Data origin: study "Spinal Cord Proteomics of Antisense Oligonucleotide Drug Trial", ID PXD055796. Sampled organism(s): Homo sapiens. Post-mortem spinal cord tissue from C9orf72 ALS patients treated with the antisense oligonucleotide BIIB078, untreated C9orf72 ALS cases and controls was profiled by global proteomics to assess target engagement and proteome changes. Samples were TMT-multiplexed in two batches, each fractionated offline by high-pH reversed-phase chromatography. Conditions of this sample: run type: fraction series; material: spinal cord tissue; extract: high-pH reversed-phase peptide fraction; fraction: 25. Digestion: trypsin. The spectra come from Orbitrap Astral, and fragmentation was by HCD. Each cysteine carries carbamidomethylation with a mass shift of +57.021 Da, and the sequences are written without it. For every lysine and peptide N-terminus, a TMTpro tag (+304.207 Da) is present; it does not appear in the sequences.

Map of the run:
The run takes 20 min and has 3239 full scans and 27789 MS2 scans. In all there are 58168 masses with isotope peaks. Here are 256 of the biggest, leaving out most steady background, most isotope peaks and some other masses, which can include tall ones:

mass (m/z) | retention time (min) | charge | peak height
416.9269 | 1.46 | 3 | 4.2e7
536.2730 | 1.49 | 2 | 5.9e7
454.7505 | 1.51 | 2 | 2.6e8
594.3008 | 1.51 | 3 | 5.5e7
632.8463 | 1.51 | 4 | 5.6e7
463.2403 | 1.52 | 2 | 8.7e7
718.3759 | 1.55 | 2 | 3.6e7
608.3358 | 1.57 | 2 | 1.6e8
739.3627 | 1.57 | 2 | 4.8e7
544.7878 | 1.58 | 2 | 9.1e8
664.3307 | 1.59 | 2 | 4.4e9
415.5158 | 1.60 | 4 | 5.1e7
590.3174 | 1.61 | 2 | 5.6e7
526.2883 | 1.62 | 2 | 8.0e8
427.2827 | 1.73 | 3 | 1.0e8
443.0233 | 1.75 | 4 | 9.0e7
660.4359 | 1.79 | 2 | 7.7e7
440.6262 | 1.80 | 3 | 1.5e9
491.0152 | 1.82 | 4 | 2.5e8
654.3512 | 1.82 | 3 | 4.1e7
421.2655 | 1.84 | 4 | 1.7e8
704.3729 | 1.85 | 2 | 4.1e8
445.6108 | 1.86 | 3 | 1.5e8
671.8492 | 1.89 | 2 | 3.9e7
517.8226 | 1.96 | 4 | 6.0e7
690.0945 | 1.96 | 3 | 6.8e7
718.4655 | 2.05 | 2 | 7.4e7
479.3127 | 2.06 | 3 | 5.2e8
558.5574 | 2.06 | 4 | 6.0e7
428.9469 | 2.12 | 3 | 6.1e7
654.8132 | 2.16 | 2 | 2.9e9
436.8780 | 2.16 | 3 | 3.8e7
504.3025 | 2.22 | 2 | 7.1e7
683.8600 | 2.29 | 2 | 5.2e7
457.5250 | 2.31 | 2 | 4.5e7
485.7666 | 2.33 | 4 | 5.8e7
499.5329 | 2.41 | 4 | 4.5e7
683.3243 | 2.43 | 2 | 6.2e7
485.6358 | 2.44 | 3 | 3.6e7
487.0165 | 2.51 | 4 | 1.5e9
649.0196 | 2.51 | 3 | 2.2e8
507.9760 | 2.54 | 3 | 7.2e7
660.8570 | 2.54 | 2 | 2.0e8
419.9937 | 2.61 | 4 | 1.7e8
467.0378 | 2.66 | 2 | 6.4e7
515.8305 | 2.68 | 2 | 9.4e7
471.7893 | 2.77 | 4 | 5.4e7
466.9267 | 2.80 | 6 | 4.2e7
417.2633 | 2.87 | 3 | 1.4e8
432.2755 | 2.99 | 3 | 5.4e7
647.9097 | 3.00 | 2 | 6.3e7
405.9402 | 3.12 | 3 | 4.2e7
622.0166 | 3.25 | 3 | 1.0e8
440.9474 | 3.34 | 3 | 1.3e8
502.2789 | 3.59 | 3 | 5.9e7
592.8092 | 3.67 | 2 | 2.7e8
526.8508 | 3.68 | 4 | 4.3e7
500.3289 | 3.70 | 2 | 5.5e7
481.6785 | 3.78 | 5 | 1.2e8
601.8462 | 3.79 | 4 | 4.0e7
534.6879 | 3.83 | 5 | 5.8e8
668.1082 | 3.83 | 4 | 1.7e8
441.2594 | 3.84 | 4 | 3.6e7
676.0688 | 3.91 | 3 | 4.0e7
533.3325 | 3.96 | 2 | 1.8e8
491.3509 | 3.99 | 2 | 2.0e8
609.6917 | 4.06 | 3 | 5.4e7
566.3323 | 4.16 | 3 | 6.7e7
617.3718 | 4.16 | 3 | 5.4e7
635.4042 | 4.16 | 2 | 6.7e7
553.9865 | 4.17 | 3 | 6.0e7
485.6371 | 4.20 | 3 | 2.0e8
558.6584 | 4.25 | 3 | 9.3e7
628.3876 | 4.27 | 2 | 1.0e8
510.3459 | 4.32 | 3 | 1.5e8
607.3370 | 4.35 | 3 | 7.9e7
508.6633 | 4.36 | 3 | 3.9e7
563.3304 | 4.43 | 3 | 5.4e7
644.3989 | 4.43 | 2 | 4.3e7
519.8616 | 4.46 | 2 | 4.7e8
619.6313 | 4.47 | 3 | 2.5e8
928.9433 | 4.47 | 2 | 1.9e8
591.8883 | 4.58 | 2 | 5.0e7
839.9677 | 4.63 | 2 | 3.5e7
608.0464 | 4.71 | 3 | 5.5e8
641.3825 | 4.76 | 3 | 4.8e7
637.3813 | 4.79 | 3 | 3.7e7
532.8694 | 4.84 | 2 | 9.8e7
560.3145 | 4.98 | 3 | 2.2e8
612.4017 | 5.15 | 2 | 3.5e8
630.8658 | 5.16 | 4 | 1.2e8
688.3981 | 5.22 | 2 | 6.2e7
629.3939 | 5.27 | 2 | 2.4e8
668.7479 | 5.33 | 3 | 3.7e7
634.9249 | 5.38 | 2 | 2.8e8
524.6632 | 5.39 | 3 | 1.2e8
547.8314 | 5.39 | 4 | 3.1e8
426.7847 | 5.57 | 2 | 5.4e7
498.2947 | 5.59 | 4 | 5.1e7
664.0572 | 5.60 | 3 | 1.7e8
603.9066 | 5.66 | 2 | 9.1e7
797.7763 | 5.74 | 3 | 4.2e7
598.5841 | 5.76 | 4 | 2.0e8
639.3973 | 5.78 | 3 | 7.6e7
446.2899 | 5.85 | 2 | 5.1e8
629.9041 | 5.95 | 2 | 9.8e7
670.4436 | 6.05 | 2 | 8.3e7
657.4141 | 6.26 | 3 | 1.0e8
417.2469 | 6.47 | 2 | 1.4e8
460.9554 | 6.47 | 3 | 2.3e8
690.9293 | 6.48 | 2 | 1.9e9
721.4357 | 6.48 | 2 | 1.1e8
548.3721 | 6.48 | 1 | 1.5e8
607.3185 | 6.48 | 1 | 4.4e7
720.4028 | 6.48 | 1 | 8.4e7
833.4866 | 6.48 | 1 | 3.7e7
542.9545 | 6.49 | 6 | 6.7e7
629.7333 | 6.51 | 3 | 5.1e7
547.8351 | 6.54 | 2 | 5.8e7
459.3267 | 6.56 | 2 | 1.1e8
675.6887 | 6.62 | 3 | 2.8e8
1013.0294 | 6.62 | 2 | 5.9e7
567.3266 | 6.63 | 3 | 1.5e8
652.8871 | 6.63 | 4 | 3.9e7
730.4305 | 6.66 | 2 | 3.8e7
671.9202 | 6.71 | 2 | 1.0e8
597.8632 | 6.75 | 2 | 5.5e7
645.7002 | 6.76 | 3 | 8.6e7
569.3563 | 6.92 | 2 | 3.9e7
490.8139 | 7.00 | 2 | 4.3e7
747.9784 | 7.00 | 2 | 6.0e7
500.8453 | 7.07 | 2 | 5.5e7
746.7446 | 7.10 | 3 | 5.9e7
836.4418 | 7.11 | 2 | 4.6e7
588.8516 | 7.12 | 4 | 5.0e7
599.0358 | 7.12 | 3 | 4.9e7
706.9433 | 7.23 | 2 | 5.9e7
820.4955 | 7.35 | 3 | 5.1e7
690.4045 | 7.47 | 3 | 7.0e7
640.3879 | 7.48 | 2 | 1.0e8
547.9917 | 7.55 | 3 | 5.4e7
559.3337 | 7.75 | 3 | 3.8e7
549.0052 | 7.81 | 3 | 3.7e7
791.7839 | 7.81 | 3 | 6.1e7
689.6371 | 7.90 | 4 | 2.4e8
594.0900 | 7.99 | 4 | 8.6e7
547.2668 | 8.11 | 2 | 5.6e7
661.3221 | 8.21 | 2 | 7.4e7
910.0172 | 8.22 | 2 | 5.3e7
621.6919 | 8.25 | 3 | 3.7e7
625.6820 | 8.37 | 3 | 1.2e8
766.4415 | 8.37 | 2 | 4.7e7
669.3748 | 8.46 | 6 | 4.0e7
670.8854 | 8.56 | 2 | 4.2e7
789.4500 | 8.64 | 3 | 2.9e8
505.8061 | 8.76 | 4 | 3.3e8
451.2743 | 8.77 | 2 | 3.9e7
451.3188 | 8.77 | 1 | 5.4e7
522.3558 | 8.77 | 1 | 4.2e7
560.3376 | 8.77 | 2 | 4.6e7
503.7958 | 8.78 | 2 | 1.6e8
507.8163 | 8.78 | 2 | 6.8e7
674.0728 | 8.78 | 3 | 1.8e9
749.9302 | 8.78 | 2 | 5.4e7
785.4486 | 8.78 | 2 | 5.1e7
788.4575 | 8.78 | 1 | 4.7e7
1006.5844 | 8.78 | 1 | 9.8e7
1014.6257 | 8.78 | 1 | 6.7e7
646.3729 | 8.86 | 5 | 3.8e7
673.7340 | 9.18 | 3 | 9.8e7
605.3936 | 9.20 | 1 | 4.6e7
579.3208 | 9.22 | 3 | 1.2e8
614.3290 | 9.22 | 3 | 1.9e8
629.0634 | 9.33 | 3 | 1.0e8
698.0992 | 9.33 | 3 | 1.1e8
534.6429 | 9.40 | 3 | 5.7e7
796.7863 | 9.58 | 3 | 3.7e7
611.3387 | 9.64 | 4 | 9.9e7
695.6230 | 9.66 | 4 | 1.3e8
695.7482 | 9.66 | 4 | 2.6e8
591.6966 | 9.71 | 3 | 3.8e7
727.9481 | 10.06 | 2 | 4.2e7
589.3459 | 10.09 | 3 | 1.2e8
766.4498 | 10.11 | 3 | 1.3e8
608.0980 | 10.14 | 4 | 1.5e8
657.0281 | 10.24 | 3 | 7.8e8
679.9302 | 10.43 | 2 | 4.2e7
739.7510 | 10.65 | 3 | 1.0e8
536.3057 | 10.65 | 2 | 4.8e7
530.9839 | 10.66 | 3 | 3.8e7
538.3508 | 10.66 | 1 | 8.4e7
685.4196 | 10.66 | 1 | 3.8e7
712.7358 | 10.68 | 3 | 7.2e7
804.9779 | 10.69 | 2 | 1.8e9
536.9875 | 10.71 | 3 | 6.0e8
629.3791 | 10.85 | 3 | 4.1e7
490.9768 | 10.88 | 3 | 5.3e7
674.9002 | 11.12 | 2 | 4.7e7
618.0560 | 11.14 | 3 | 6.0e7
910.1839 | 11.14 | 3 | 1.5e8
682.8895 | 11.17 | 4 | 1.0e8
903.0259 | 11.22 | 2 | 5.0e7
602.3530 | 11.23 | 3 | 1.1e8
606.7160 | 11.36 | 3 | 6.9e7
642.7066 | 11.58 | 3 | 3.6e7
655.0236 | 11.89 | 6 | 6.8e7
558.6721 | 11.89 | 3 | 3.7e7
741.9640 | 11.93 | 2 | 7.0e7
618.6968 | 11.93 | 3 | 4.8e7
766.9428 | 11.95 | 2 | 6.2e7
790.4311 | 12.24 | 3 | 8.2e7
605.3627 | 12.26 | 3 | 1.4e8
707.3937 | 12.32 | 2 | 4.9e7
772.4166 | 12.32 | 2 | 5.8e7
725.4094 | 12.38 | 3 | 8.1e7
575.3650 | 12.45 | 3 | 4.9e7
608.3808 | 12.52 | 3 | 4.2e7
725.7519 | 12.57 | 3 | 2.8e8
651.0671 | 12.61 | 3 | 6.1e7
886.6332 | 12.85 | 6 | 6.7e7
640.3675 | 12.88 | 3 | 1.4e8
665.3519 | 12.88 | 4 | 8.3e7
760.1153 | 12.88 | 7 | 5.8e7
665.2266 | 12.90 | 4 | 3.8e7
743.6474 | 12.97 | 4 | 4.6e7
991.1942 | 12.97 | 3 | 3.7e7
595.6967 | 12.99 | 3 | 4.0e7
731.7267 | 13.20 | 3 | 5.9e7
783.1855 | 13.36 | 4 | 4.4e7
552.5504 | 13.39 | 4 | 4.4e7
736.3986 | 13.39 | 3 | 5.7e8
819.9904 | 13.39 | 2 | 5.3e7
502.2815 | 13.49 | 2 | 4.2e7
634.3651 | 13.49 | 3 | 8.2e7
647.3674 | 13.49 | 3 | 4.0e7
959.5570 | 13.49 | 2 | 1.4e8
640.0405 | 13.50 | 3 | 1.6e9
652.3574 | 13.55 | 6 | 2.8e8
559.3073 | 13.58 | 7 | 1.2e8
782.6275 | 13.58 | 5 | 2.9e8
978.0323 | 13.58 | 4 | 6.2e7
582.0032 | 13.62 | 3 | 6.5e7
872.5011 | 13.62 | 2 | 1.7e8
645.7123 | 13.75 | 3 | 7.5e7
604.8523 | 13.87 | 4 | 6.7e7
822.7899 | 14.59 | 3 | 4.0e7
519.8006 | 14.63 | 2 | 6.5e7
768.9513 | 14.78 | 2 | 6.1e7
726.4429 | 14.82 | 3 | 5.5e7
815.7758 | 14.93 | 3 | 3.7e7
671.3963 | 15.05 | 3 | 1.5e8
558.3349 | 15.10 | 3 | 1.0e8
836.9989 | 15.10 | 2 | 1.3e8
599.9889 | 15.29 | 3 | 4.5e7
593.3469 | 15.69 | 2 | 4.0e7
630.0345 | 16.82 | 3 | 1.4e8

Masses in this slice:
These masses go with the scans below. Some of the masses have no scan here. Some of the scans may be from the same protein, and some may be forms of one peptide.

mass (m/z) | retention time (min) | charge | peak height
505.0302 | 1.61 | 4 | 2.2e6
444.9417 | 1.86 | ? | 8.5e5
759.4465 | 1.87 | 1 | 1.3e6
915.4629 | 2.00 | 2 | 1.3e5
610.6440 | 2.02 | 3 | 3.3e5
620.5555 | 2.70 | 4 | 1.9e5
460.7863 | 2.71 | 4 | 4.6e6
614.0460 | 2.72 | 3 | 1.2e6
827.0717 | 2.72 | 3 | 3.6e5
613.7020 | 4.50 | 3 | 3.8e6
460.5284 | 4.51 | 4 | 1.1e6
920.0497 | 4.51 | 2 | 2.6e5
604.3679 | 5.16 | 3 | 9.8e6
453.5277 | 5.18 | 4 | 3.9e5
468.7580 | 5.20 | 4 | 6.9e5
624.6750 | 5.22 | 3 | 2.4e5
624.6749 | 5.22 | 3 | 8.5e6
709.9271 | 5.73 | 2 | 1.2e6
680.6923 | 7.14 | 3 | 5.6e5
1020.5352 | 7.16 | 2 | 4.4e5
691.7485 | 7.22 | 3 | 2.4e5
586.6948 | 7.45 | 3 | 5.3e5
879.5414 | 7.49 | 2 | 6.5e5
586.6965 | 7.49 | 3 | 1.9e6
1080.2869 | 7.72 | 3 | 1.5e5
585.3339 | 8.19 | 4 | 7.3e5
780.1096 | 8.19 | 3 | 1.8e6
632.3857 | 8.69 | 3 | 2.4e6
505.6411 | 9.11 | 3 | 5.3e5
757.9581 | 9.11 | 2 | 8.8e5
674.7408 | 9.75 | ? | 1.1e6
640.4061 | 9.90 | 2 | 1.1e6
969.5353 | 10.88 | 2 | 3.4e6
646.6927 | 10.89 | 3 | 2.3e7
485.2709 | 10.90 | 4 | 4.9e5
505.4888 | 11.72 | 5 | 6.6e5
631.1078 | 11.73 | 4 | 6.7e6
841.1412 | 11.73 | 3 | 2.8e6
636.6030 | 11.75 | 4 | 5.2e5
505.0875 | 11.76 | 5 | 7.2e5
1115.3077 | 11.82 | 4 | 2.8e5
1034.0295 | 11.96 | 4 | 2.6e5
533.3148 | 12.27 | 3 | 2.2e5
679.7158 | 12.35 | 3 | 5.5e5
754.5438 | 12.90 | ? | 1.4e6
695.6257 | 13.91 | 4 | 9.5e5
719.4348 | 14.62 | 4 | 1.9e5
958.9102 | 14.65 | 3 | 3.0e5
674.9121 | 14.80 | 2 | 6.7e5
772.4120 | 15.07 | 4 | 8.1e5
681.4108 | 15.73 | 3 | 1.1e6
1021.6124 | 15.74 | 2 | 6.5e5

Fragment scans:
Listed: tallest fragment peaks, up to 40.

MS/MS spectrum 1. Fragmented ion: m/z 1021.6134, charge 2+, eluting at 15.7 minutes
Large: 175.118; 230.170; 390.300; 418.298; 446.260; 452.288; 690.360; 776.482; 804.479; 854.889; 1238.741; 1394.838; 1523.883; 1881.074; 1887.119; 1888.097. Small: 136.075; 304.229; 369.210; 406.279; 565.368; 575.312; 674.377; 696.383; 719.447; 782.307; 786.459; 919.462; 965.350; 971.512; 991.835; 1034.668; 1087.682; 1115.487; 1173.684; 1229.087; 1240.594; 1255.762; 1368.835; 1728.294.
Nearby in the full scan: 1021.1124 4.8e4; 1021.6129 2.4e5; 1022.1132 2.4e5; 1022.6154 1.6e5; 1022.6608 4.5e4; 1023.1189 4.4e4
Assignments:
ion	m/z
y1	175.118
a1	390.300
b1	418.298
int(PQLL)	452.288
int(PQLLI)	565.368
y5	575.312
y6	674.377
a5	776.482
b5-H2O	786.459
b5	804.479
y11	1238.741
b9	1255.762
b10	1368.835
y13	1394.838
y14	1523.883
Putative peptide: ITEGVPQLLIVLTADR
P(correct): 99%
Other contenders: none found

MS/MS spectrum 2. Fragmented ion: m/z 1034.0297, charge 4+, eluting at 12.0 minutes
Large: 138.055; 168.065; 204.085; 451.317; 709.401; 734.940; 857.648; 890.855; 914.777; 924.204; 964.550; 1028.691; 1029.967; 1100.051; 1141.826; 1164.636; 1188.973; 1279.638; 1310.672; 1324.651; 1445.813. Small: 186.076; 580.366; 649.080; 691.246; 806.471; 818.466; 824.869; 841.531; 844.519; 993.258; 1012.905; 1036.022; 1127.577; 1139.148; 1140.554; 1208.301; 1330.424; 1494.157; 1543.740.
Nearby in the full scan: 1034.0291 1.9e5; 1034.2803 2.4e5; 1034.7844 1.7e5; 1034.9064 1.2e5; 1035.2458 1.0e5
Assignments: no ion series assigned
Putative peptide: unknown

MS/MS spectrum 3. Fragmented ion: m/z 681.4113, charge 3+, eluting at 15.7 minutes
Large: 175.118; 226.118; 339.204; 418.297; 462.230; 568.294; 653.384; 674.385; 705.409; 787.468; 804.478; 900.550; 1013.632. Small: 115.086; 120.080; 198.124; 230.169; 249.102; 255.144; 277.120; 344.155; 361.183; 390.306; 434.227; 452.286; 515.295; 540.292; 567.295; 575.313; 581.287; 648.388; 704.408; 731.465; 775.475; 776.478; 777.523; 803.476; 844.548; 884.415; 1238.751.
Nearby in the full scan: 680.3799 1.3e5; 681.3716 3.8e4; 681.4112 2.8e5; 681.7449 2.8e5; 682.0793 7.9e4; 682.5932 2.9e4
The same neutral mass as scan 1, in a different charge state and at about the same time. The peaks in common include that scan's b1, b5, y1, y5, y6 and y11.
Assignments:
ion	m/z
y1	175.118
int(PQ-CO)	198.124
int(PQ)	226.118
int(PQL)	339.204
y3-NH3	344.155
y3	361.183
a1	390.306
b1	418.297
int(PQLL)	452.286
y4	462.230
y5	575.313
b3	648.388
y6	674.385
b4	705.409
a5	776.478
y7	787.468
b5	804.478
y8	900.550
y9	1013.632
y11	1238.751
Putative peptide: ITEGVPQLLIVLTADR
P(correct): 99%
Other contenders: none found

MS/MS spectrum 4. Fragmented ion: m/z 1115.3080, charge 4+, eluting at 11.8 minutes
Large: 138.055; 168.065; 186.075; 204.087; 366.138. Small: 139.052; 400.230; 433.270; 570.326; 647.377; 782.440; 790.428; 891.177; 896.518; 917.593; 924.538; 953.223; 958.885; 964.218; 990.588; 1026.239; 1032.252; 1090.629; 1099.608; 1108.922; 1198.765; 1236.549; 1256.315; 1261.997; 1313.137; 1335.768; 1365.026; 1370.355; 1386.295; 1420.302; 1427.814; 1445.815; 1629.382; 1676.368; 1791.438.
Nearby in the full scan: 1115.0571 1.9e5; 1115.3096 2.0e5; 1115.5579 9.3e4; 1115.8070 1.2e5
Assignments: no ion series assigned
Putative peptide: no reliable match

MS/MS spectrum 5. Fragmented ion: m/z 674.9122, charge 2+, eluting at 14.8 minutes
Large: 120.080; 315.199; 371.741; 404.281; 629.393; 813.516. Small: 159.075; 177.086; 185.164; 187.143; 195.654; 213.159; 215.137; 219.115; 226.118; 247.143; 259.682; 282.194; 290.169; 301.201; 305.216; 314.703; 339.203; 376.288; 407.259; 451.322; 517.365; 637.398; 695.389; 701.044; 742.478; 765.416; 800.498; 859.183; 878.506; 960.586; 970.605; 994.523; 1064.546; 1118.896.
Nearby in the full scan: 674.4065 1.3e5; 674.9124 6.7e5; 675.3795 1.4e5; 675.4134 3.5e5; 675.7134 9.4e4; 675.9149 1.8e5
Assignments:
ion	m/z
F immonium	120.080
y2-H2O	159.075
y2	177.086
int(VI-CO)	185.164
int(IT-CO)	187.143
int(VI)	213.159
int(IT)	215.137
int(PQ)	226.118
int(FV)	247.143
y3	290.169
tag ion	305.216
int(PQI)	339.203
a1	376.288
b1	404.281
b3	629.393
b4	742.478
b5	813.516
b6	960.586
Putative peptide: VPQIAFVITG
P(correct): 99%
Other contenders: none found

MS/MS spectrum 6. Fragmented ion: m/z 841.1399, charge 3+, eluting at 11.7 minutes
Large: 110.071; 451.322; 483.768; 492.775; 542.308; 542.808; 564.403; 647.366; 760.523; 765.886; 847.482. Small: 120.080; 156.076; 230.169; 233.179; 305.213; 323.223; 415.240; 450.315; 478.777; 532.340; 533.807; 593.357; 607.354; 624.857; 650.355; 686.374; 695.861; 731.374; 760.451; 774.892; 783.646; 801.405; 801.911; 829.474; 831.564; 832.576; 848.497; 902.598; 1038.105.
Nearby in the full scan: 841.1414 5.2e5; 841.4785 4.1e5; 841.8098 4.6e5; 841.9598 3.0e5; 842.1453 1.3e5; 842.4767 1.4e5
Assignments:
ion	m/z
H immonium	110.071
F immonium	120.080
tag ion	305.213
y1	451.322
b7-H2O(2+)	483.768
b7(2+)	492.775
b3	532.340
b8(2+)	542.308
y2	564.403
b4	647.366
b10(2+)	695.861
b11(2+)	731.374
b5	760.451
y4	760.523
b12-H2O(2+)	765.886
b12(2+)	774.892
b13-H2O(2+)	801.405
b6-H2O	829.474
y5	831.564
b6	847.482
y6	902.598
Putative peptide: VGADLSHVFCASAAAPVIK
P(correct): 99%
Other contenders: none found

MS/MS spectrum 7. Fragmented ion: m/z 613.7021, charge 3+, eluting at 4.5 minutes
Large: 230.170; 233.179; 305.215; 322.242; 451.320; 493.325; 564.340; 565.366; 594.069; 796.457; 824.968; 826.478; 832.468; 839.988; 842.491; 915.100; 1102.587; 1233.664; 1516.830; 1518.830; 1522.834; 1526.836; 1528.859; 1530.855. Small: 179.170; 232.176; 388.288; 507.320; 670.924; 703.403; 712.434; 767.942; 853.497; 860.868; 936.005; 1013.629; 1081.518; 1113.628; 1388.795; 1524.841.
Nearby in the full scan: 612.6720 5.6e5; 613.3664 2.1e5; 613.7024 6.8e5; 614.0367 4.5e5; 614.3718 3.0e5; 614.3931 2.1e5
Assignments:
ion	m/z
tag ion	305.215
y1	451.320
b4(2+)	564.340
y2	565.366
y3	712.434
y6	1102.587
b6	1388.795
Putative peptide: KNFEFNK
P(correct): 90%
Other contenders: none found

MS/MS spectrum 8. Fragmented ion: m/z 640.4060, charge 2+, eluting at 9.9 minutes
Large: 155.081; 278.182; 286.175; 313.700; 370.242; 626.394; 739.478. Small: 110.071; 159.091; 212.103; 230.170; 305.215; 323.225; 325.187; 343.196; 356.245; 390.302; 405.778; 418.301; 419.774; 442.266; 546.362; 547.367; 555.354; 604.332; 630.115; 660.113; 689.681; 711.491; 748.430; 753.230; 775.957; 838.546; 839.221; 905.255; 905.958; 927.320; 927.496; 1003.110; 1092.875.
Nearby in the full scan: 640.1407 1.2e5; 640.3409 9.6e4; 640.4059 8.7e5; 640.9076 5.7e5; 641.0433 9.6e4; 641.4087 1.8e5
Assignments:
ion	m/z
H immonium	110.071
int(GPG)	212.103
y3	286.175
tag ion	305.215
y4-H2O	325.187
y4	343.196
a1	390.302
b1	418.301
b5(2+)	419.774
y5	442.266
b2	555.354
b3	626.394
b4	739.478
b5	838.546
Putative peptide: LHALVVGPGL
P(correct): 99%
Other contenders: none found

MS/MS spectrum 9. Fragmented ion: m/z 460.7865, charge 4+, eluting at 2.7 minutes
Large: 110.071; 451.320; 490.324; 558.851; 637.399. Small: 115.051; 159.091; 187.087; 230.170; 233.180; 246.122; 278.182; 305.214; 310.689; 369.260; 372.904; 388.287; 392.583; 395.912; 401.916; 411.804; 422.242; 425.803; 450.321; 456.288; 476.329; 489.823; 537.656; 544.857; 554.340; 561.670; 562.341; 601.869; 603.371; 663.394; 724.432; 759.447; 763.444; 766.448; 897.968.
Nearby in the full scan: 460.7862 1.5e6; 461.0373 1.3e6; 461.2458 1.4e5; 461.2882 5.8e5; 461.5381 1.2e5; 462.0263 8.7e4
Assignments:
ion	m/z
H immonium	110.071
W immonium	159.091
tag ion	305.214
y2-NH3(2+)	310.689
b1(2+)	369.260
b4(3+)	372.904
b5(3+)	401.916
y4-H2O(2+)	422.242
b2(2+)	425.803
y1	451.320
prec-H2O(4+)	456.288
b3(2+)	490.324
b4(2+)	558.851
y2	637.399
y3	724.432
Putative peptide: KLEHSWK
P(correct): 99%
Other contenders: none found

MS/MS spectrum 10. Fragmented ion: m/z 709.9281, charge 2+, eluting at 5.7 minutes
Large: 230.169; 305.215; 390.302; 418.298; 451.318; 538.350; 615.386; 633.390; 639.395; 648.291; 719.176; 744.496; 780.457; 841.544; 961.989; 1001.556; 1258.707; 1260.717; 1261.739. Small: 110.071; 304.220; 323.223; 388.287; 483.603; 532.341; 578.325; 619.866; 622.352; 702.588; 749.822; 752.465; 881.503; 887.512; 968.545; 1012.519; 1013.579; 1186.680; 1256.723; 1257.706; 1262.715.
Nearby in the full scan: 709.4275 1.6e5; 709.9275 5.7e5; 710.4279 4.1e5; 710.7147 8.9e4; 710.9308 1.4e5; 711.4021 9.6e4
Assignments:
ion	m/z
tag ion	305.215
a1	390.302
b1	418.298
y1	451.318
b2	532.341
y2	538.350
b3-H2O	615.386
b3	633.390
y3	639.395
a4	752.465
b4	780.457
b5	881.503
y5	887.512
b6	968.545
y6	1001.556
Putative peptide: LNTFTSK
P(correct): 99%
Other contenders: none found

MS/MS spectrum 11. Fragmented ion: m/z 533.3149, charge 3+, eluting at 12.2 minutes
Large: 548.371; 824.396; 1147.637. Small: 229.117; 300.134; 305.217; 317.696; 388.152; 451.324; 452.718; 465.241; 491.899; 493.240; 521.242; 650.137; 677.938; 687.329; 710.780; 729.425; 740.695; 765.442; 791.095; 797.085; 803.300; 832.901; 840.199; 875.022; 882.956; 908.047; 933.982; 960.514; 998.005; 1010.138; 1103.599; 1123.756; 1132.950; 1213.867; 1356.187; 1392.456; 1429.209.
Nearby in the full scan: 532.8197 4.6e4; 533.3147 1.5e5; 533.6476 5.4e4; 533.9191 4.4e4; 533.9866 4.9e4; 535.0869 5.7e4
Assignments:
ion	m/z
y1	451.324
b1	465.241
y2	548.371
b4	824.396
b7	1147.637
Putative peptide: CIMDLLPK
P(correct): 90%
Other contenders: none found

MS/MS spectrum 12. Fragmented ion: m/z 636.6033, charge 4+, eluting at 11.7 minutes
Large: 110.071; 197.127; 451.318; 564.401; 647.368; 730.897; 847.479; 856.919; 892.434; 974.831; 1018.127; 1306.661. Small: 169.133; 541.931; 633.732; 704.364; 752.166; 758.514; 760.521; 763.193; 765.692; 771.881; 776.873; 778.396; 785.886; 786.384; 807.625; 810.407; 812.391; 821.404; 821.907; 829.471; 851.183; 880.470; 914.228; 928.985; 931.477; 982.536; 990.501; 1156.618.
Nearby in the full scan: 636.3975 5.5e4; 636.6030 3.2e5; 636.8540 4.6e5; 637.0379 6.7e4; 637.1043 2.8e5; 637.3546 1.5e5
Assignments: no ion series assigned
Putative peptide: no confident match

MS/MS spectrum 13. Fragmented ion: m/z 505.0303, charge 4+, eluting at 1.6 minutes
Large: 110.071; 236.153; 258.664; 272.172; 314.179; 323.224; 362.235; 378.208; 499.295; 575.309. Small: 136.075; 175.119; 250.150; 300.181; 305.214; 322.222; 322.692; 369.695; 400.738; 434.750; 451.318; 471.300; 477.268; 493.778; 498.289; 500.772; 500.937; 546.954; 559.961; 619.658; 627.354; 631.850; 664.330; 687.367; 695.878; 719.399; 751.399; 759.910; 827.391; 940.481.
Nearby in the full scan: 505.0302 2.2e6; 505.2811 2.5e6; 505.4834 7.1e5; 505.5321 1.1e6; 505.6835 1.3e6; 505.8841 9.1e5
Assignments:
ion	m/z
H immonium	110.071
y1	175.119
b2(2+)	250.150
y2	272.172
tag ion	305.214
b3(2+)	314.179
b4-NH3(2+)	369.695
b4(2+)	378.208
a2	471.300
b2	499.295
prec-NH3(4+)	500.772
b3	627.354
y8(2+)	631.850
y9-NH3(2+)	687.367
y9(2+)	695.878
y10-NH3(2+)	751.399
y10(2+)	759.910
Putative peptide: HGQQCLKMPGPR
P(correct): 80%
Other contenders: GHQQCLKMPGPR 5%

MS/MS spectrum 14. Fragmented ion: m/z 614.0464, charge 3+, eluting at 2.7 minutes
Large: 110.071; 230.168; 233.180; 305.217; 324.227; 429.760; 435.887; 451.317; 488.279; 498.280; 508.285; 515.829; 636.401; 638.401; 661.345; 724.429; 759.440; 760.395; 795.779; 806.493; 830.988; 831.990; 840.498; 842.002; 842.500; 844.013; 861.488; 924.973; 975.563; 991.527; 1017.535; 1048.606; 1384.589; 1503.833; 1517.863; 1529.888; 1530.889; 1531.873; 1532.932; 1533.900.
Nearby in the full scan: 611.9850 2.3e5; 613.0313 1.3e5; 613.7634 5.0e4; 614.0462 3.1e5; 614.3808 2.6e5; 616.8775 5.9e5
Assignments:
ion	m/z
H immonium	110.071
tag ion	305.217
y1	451.317
y3	724.429
y4	861.488
Putative peptide: KLEHSWK
P(correct): 90%
Other contenders: none found

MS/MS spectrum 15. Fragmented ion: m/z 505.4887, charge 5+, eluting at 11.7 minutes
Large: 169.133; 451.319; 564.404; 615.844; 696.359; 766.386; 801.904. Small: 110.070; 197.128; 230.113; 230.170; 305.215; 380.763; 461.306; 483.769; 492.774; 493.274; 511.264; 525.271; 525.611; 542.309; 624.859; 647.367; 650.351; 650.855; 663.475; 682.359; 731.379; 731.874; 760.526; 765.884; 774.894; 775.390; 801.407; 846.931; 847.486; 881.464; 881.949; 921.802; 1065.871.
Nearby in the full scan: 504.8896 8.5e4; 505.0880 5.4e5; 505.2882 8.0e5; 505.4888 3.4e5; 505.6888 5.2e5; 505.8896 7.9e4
Assignments:
ion	m/z
H immonium	110.070
int(PV-CO)	169.133
int(PV)	197.128
int(ASA)	230.113
tag ion	305.215
y4(2+)	380.763
y1	451.319
b2	461.306
b7-H2O(2+)	483.769
b7(2+)	492.774
b7(2+) M+1	493.274
b8(2+)	542.309
y2	564.404
b9(2+)	615.844
b4	647.367
y3	663.475
b11(2+)	731.379
b11(2+) M+1	731.874
y4	760.526
b12-H2O(2+)	765.884
b12-H2O(2+) M+1	766.386
b12(2+)	774.894
b12(2+) M+1	775.390
b13-H2O(2+)	801.407
b13-H2O(2+) M+1	801.904
b6	847.486
Putative peptide: VGADLSHVFCASAAAPVIK isolated at M+2
P(correct): 99%
Other contenders: none found

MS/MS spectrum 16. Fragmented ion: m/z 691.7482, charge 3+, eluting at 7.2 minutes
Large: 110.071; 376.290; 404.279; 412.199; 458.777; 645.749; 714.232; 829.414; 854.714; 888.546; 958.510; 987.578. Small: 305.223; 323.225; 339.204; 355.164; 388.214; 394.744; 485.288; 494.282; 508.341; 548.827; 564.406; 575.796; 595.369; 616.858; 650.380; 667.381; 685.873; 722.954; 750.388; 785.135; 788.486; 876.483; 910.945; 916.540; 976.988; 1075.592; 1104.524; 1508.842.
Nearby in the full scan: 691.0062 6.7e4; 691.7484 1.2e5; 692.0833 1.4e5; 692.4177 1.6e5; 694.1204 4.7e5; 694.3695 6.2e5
Assignments:
ion	m/z
H immonium	110.071
a1	376.290
b1	404.279
y2	508.341
y3	595.369
b5	788.486
a6	888.546
b6	916.540
b7	987.578
Putative peptide: VPSSLQAHLQLSGK
P(correct): 90%
Other contenders: none found

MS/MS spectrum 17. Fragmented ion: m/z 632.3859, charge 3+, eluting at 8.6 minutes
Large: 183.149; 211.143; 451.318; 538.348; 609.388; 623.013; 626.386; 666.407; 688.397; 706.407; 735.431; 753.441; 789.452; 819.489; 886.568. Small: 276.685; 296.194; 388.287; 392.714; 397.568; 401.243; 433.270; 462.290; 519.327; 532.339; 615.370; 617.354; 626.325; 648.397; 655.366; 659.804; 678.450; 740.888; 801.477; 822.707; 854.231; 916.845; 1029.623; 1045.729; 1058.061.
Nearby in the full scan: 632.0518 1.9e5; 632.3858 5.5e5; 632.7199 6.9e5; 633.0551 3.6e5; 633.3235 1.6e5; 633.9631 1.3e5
Assignments:
ion	m/z
int(IP-CO)	183.149
int(IP)	211.143
y2(2+)	276.685
y3-H2O(2+)	296.194
b1	433.270
y1	451.318
b2	532.339
y3	609.388
prec-H2O(3+)	626.386
y4-H2O	648.397
y4	666.407
b4-H2O	688.397
b4	706.407
y5-H2O	735.431
y5	753.441
b5-H2O	801.477
b5	819.489
b7	1029.623
Putative peptide: QVSSIPIISGGTK
P(correct): 99%
Other contenders: none found

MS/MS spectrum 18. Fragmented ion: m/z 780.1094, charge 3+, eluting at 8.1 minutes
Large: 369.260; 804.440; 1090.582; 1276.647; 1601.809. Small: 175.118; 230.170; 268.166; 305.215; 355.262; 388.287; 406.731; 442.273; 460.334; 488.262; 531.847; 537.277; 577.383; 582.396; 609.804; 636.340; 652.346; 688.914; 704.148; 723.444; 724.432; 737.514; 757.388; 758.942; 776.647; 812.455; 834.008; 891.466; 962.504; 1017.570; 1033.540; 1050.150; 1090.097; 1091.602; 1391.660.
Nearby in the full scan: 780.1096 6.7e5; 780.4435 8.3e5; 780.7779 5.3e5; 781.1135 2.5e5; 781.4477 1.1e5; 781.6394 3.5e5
Assignments:
ion	m/z
y1	175.118
int(PAV)	268.166
tag ion	305.215
b1(2+)	369.260
b4(2+)	531.847
y4	537.277
y5	636.340
b7(2+)	688.914
b8(2+)	724.432
b1	737.514
b9-H2O(2+)	758.942
y7	804.440
y8	891.466
y9	962.504
y10	1033.540
y11	1090.582
y12	1276.647
y13	1391.660
y15	1601.809
Putative peptide: KPIDWGAASPAVQSFR
P(correct): 99%
Other contenders: none found

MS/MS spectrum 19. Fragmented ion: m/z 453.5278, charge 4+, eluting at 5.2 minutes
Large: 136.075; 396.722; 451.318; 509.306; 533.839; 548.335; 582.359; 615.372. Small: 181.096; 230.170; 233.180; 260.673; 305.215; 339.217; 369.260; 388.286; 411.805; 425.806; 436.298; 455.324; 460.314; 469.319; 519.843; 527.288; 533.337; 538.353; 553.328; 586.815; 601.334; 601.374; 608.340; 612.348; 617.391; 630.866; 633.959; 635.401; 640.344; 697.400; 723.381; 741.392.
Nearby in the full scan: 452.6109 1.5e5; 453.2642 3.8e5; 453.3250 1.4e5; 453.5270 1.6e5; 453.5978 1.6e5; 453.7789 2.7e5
Assignments:
ion	m/z
Y immonium	136.075
tag ion	305.215
b1(2+)	369.260
b2(2+)	425.806
y1	451.318
b3-H2O(2+)	460.314
b3(2+)	469.319
b4(2+)	533.839
y2	582.359
b5(2+)	615.372
Putative peptide: KLSEYMK
P(correct): 99%
Other contenders: none found

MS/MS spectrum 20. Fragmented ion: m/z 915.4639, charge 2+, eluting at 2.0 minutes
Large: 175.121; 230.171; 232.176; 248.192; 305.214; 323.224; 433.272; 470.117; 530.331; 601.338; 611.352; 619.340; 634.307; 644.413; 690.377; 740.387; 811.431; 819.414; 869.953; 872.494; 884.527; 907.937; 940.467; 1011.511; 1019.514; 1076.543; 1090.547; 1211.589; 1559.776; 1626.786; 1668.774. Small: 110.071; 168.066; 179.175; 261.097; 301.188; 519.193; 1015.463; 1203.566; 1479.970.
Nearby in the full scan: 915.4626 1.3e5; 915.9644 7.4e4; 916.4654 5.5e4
Assignments:
ion	m/z
tag ion	305.214
b4-H2O	601.338
y2	611.352
b4	619.340
b5	690.377
y3	740.387
y4	811.431
b6	819.414
y5	940.467
y6	1011.511
b8	1019.514
b9	1090.547
y8	1211.589
Putative peptide: GGEAAEAEAEKC
P(correct): 99%
Other contenders: none found

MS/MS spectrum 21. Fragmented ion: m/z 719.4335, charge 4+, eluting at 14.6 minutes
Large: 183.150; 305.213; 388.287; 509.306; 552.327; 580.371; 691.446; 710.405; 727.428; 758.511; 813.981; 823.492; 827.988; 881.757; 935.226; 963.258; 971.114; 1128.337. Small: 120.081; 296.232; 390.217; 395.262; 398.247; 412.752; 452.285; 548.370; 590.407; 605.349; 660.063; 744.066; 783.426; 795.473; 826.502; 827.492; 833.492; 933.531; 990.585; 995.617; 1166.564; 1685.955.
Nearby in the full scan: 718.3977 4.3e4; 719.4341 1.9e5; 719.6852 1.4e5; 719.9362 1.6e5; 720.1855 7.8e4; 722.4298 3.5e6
Assignments:
ion	m/z
F immonium	120.081
tag ion	305.213
b3	710.405
y3	727.428
b4	823.492
y4	826.502
b9(2+)	827.988
Putative peptide: YELIADVNKPIIAVFEK
P(correct): 90%
Other contenders: none found

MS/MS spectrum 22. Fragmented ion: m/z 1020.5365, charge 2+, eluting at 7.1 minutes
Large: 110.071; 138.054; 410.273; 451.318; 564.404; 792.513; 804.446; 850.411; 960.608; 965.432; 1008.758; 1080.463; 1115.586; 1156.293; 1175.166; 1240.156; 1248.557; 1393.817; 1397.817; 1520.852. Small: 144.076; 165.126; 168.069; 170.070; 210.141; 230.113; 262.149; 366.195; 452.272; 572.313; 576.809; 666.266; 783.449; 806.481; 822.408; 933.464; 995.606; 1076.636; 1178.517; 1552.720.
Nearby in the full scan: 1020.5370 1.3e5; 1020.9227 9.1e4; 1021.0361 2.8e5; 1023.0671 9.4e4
Assignments:
ion	m/z
y1	451.318
y2	564.404
y4	792.513
b5	850.411
y6	960.608
b6	965.432
b7	1080.463
b9	1248.557
Putative peptide: SDDEVDDPAVELK
P(correct): 99%
Other contenders: none found

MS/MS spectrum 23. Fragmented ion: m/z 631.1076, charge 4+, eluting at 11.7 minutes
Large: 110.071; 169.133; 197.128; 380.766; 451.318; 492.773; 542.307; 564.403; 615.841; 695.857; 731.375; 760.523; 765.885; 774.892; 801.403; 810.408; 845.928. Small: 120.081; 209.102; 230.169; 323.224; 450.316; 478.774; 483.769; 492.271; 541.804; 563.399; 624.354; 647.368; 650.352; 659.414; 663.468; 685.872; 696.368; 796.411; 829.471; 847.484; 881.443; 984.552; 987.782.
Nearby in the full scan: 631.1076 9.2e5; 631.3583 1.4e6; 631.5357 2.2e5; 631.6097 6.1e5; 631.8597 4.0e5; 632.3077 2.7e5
Same neutral mass as scan 6, at another charge and at about the same time. The peaks in common include that scan's b7(2+), b8(2+), b10(2+), b11(2+), b12(2+), y1, y2 and y4.
Assignments:
ion	m/z
H immonium	110.071
F immonium	120.081
int(PV-CO)	169.133
int(PV)	197.128
y4(2+)	380.766
y1	451.318
b7-H2O(2+)	483.769
b7(2+)	492.773
b8(2+)	542.307
y2	564.403
b9(2+)	615.841
b4	647.368
y3	663.468
b10(2+)	695.857
b11(2+)	731.375
y4	760.523
b12-H2O(2+)	765.885
b12(2+)	774.892
b13-H2O(2+)	801.403
b13(2+)	810.408
b6-H2O	829.471
b14(2+)	845.928
b6	847.484
b15(2+)	881.443
Putative peptide: VGADLSHVFCASAAAPVIK
P(correct): 99%
Other contenders: none found

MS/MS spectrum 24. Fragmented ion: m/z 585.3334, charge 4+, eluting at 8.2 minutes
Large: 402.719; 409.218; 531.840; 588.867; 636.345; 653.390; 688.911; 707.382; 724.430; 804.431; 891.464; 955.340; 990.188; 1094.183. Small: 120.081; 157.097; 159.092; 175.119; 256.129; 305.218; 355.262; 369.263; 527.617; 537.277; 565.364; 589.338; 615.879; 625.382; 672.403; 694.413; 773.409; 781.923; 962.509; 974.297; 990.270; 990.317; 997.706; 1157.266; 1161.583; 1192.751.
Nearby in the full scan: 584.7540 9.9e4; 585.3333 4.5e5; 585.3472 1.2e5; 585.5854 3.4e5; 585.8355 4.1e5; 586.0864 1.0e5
Same neutral mass as scan 18, in a different charge state and at about the same time. Recurring here: that scan's b7(2+), b8(2+), y1, y4, y5, y7, y8 and y9.
Assignments:
ion	m/z
F immonium	120.081
W immonium	159.092
y1	175.119
int(ASP)	256.129
b1(2+)	369.263
y7(2+)	402.719
y3	409.218
b4(2+)	531.840
y4	537.277
b5-H2O(2+)	615.879
y5	636.345
b6(2+)	653.390
b7(2+)	688.911
y6	707.382
b8(2+)	724.430
y7	804.431
y8	891.464
y9	962.509
Putative peptide: KPIDWGAASPAVQSFR
P(correct): 99%
Other contenders: none found

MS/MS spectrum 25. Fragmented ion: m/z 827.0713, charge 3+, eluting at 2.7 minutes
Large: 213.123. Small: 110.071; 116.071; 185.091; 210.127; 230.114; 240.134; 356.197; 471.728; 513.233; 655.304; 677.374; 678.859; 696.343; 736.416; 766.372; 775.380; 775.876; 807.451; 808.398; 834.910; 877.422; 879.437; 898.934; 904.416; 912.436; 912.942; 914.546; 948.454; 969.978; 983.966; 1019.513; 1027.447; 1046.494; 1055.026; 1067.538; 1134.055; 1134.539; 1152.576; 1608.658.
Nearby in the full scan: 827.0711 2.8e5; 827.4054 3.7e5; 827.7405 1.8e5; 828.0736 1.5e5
Assignments:
ion	m/z
H immonium	110.071
y1	116.071
int(SP)	185.091
y2	213.123
int(AAS)	230.114
int(PAA)	240.134
int(PAASEG)	513.233
b4	677.374
b11-H2O(2+)	696.343
b13-H2O(2+)	775.380
b13-NH3(2+)	775.876
b15(2+)	877.422
b6	879.437
b16-NH3(2+)	904.416
y11	912.436
b16(2+)	912.942
b17(2+)	948.454
b18(2+)	983.966
b19(2+)	1019.513
b20-NH3(2+)	1046.494
b20(2+)	1055.026
b22(2+)	1134.055
Putative peptide: TEAASDPQHPAASEGAAAAAASPP
P(correct): 90%
Other contenders: none found

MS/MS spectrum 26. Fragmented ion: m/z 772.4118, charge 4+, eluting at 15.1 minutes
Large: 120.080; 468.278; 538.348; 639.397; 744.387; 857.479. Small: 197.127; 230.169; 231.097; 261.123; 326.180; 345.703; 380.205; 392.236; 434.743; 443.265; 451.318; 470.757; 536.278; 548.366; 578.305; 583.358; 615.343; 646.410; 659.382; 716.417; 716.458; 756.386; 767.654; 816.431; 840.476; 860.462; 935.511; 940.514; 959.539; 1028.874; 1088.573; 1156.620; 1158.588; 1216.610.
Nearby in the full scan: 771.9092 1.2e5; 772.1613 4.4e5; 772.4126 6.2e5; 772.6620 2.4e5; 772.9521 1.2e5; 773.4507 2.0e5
Assignments:
ion	m/z
F immonium	120.080
int(TE)	231.097
int(PY)	261.123
y1	451.318
b1	468.278
y2	538.348
b2	615.343
y3	639.397
b3	744.387
prec-NH3(4+)	767.654
b4	857.479
b5-H2O	940.514
prec(3+)	1028.874
b7	1216.610
Putative peptide: YFEITEEPPYIHFLNTFTSK isolated at M+2
P(correct): 90%
Other contenders: none found

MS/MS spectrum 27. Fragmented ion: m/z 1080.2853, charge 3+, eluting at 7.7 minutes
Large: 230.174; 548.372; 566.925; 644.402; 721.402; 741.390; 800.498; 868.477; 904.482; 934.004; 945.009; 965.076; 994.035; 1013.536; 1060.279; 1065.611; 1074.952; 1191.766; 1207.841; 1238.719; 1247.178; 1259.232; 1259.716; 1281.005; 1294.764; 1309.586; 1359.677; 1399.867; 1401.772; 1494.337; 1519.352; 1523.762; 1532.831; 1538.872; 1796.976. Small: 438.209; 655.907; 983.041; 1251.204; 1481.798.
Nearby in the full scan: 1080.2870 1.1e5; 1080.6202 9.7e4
Assignments:
ion	m/z
y2	548.372
b4	721.402
b5	868.477
y12(2+)	965.076
y18(2+)	1259.232
b12	1481.798
Putative peptide: TSDIFGSPVTATSRLAHPN[+0.9840]KPK isolated at M+1
P(correct): 45%
Other contenders: TSDIFGSPVTATSRLAHPNKPK isolated at M+2 15%

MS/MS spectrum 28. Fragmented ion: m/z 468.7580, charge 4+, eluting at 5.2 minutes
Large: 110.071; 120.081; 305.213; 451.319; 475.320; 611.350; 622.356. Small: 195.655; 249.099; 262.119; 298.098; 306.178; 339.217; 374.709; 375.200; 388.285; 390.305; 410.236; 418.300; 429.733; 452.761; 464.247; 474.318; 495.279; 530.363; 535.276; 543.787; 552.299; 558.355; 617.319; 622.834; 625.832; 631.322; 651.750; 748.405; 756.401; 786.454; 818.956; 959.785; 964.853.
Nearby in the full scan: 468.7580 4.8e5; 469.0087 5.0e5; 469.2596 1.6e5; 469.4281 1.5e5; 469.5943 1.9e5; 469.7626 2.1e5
Assignments:
ion	m/z
H immonium	110.071
F immonium	120.081
int(FN)	262.119
int(HC)	298.098
tag ion	305.213
y2(2+)	306.178
y3(2+)	374.709
int(FNI)	375.200
a1	390.305
b1	418.300
y1	451.319
prec-CH4SO(4+)	452.761
b2	475.320
y5(2+)	495.279
y6-NH3(2+)	543.787
y6(2+)	552.299
b3-CH4SO	558.355
y2	611.350
y7-NH3(2+)	617.319
b3	622.356
y7(2+)	625.832
y3	748.405
Putative peptide: LGM[+15.9949]FNIQHCK
P(correct): 99%
Other contenders: none found

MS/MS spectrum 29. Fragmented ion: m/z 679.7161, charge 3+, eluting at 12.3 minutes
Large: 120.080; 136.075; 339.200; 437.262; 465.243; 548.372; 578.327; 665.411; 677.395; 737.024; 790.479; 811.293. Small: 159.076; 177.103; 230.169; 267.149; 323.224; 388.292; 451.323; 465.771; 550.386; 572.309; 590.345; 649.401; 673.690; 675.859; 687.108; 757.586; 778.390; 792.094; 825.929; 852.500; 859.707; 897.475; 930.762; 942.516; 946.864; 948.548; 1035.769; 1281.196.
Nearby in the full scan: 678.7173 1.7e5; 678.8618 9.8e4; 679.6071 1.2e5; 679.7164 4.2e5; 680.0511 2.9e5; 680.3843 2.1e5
Assignments:
ion	m/z
F immonium	120.080
Y immonium	136.075
int(TG)	159.076
b1	465.243
y2	550.386
b2	578.327
a3	649.401
y3	665.411
b3	677.395
b4	790.479
y6	942.516
b6	948.548
Putative peptide: CLVLTGFGGYDKV
P(correct): 99%
Other contenders: none found

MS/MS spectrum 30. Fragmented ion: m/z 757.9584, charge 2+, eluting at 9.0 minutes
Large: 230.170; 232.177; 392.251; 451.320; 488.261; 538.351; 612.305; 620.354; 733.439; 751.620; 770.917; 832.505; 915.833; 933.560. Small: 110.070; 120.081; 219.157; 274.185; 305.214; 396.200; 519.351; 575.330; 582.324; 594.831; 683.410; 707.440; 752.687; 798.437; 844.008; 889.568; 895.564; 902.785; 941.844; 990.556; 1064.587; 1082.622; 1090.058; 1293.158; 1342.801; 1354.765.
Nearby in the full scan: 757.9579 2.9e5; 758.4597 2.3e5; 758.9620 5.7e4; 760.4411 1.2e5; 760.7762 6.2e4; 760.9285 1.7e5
Assignments:
ion	m/z
tag ion	305.214
b1	392.251
y1	451.320
b3	620.354
y3	683.410
b4	733.439
b5	832.505
y5	895.564
b6	933.560
b7	1064.587
Putative peptide: SLDLVTMK
P(correct): 98%
Other contenders: none found

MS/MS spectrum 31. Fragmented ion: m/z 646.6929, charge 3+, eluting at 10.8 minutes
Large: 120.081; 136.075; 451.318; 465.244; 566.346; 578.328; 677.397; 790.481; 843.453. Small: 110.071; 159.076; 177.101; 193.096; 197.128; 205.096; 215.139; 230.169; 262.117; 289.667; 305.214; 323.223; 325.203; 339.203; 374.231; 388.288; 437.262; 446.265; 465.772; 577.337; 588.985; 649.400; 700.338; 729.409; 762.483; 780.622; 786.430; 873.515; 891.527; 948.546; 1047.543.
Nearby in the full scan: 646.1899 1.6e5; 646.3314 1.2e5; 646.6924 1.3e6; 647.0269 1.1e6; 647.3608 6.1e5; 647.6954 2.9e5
Relative to scan 29, the neutral mass is about 99.07 Da lighter. Recurring here: that scan's b1, b2, b3, b4 and b6. Moved by the same mass: scan 29's y2 to 451.318 (y1 here), y3 to 566.346 (y2 here), y6 to 843.453 (y5 here).
Assignments:
ion	m/z
F immonium	120.081
Y immonium	136.075
int(TG)	159.076
int(GF-CO)	177.101
int(LT-H2O)	197.128
int(GF)	205.096
int(LT)	215.139
int(GFG)	262.117
tag ion	305.214
y1	451.318
b1	465.244
y2	566.346
b2	578.328
a3	649.400
b3	677.397
y3	729.409
a4	762.483
y4	786.430
b4	790.481
y5	843.453
b5-H2O	873.515
b5	891.527
b6	948.546
y7	1047.543
Putative peptide: CLVLTGFGGYDK
P(correct): 99%
Other contenders: none found

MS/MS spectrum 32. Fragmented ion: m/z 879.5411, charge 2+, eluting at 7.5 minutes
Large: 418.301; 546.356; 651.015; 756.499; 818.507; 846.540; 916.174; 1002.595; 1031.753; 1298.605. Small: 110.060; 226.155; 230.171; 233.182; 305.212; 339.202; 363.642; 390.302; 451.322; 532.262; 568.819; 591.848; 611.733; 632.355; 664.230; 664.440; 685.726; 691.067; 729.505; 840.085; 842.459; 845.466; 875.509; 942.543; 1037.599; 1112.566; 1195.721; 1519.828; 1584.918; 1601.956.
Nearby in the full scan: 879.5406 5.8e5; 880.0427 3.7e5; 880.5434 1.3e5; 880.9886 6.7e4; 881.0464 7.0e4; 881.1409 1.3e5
Assignments:
ion	m/z
int(QPL)	339.202
a1	390.302
b1	418.301
y1	451.322
b2	546.356
y4	664.440
b4	756.499
y6	818.507
y8	1002.595
y10-NH3	1195.721
Putative peptide: LQPLPSPGVGGK
P(correct): 99%
Other contenders: none found

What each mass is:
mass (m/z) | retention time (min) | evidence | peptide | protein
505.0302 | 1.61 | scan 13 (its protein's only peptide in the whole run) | HGQQCLKMPGPR (uncertain) | ANO2, if the peptide is right (rests on one peptide)
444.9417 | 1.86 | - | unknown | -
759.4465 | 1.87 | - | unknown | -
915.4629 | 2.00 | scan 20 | GGEAAEAEAEKC | MT3
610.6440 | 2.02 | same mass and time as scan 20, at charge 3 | GGEAAEAEAEKC | MT3
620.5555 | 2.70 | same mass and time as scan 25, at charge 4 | TEAASDPQHPAASEGAAAAAASPP | VAT1
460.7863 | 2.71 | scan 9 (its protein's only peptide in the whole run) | KLEHSWK | PIP5K1A (or a close relative) (rests on one peptide)
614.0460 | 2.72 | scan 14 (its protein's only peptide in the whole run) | KLEHSWK | PIP5K1A (or a close relative) (rests on one peptide)
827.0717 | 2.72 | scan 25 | TEAASDPQHPAASEGAAAAAASPP | VAT1
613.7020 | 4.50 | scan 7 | KNFEFNK | DOCK10
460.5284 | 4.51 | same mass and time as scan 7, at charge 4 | KNFEFNK | DOCK10
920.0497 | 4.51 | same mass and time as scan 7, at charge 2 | KNFEFNK | DOCK10
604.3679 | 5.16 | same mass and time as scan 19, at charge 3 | KLSEYMK | RUFY3
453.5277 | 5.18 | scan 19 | KLSEYMK | RUFY3
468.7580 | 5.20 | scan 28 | LGM[+15.9949]FNIQHCK | SERPINA1
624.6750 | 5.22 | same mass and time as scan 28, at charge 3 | LGM[+15.9949]FNIQHCK | SERPINA1
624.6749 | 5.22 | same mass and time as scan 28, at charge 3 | LGM[+15.9949]FNIQHCK | SERPINA1
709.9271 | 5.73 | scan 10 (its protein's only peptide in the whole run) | LNTFTSK | CORO1B (rests on one peptide)
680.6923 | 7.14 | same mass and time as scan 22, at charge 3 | SDDEVDDPAVELK | COL6A3
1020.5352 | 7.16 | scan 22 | SDDEVDDPAVELK | COL6A3
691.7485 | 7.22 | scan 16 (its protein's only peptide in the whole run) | VPSSLQAHLQLSGK | FAM185A (rests on one peptide)
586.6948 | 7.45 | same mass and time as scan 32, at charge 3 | LQPLPSPGVGGK | COL6A3
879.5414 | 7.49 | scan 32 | LQPLPSPGVGGK | COL6A3
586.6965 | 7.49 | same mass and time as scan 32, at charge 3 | LQPLPSPGVGGK | COL6A3
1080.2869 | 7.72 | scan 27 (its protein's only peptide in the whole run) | TSDIFGSPVTATSRLAHPN[+0.9840]KPK isolated at M+1 (only a guess) | JPT2, if the peptide is right (rests on one peptide)
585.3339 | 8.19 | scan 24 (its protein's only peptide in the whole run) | KPIDWGAASPAVQSFR | CRYGS (rests on one peptide)
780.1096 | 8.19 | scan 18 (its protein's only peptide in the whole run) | KPIDWGAASPAVQSFR | CRYGS (rests on one peptide)
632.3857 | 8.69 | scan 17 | QVSSIPIISGGTK | VPS13C
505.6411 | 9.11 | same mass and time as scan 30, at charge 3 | SLDLVTMK | SEPTIN11 (or a close relative)
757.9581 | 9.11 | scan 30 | SLDLVTMK | SEPTIN11 (or a close relative)
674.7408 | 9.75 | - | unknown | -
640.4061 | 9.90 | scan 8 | LHALVVGPGL | NAXD
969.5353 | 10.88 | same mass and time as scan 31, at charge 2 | CLVLTGFGGYDK | VAT1
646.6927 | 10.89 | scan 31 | CLVLTGFGGYDK | VAT1
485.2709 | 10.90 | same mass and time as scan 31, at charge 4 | CLVLTGFGGYDK | VAT1
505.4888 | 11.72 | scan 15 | VGADLSHVFCASAAAPVIK isolated at M+2 | NAXD
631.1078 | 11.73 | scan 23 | VGADLSHVFCASAAAPVIK | NAXD
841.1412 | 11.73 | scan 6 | VGADLSHVFCASAAAPVIK | NAXD
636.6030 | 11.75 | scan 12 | unknown | -
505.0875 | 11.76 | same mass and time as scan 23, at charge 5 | VGADLSHVFCASAAAPVIK | NAXD
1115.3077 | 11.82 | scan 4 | unknown | -
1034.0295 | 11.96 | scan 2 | unknown | -
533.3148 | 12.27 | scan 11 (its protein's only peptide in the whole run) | CIMDLLPK | PPM1K (rests on one peptide)
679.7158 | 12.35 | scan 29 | CLVLTGFGGYDKV | VAT1
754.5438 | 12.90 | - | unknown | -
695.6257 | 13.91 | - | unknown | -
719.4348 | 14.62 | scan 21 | YELIADVNKPIIAVFEK | DOCK10
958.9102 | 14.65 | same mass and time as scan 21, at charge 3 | YELIADVNKPIIAVFEK | DOCK10
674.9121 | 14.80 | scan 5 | VPQIAFVITG | COL6A3
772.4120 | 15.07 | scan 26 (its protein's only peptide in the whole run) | YFEITEEPPYIHFLNTFTSK isolated at M+2 | CORO1B (rests on one peptide)
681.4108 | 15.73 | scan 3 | ITEGVPQLLIVLTADR | COL6A3
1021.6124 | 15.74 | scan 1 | ITEGVPQLLIVLTADR | COL6A3

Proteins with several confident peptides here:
- Scans 1, 3, 5, 22 and 32: 4 peptides of Collagen alpha-3(VI) chain (COL6A3, P12111). These scans cover residues 1128-1143, 1220-1231, 1348-1360 and 1743-1752 of its 3177 residues.
- Scans 6, 8, 15 and 23: 2 peptides of ATP-dependent (S)-NAD(P)H-hydrate dehydratase (NAXD, Q8IW45). These scans cover residues 99-117 and 145-154 of its 347 residues.
- Scans 7 and 21: 2 peptides of Dedicator of cytokinesis protein 10 (DOCK10, Q96BY6). These scans cover residues 1593-1599 and 1826-1842 of its 2186 residues.
- Scans 10 and 26: 2 peptides of Coronin-1B (CORO1B, Q9BR76). These scans cover residues 294-313 of its 489 residues.
- Scans 25, 29 and 31: 3 peptides of Synaptic vesicle membrane protein VAT-1 homolog (VAT1, Q99536). These scans cover residues 23-46 and 50-62 of its 393 residues.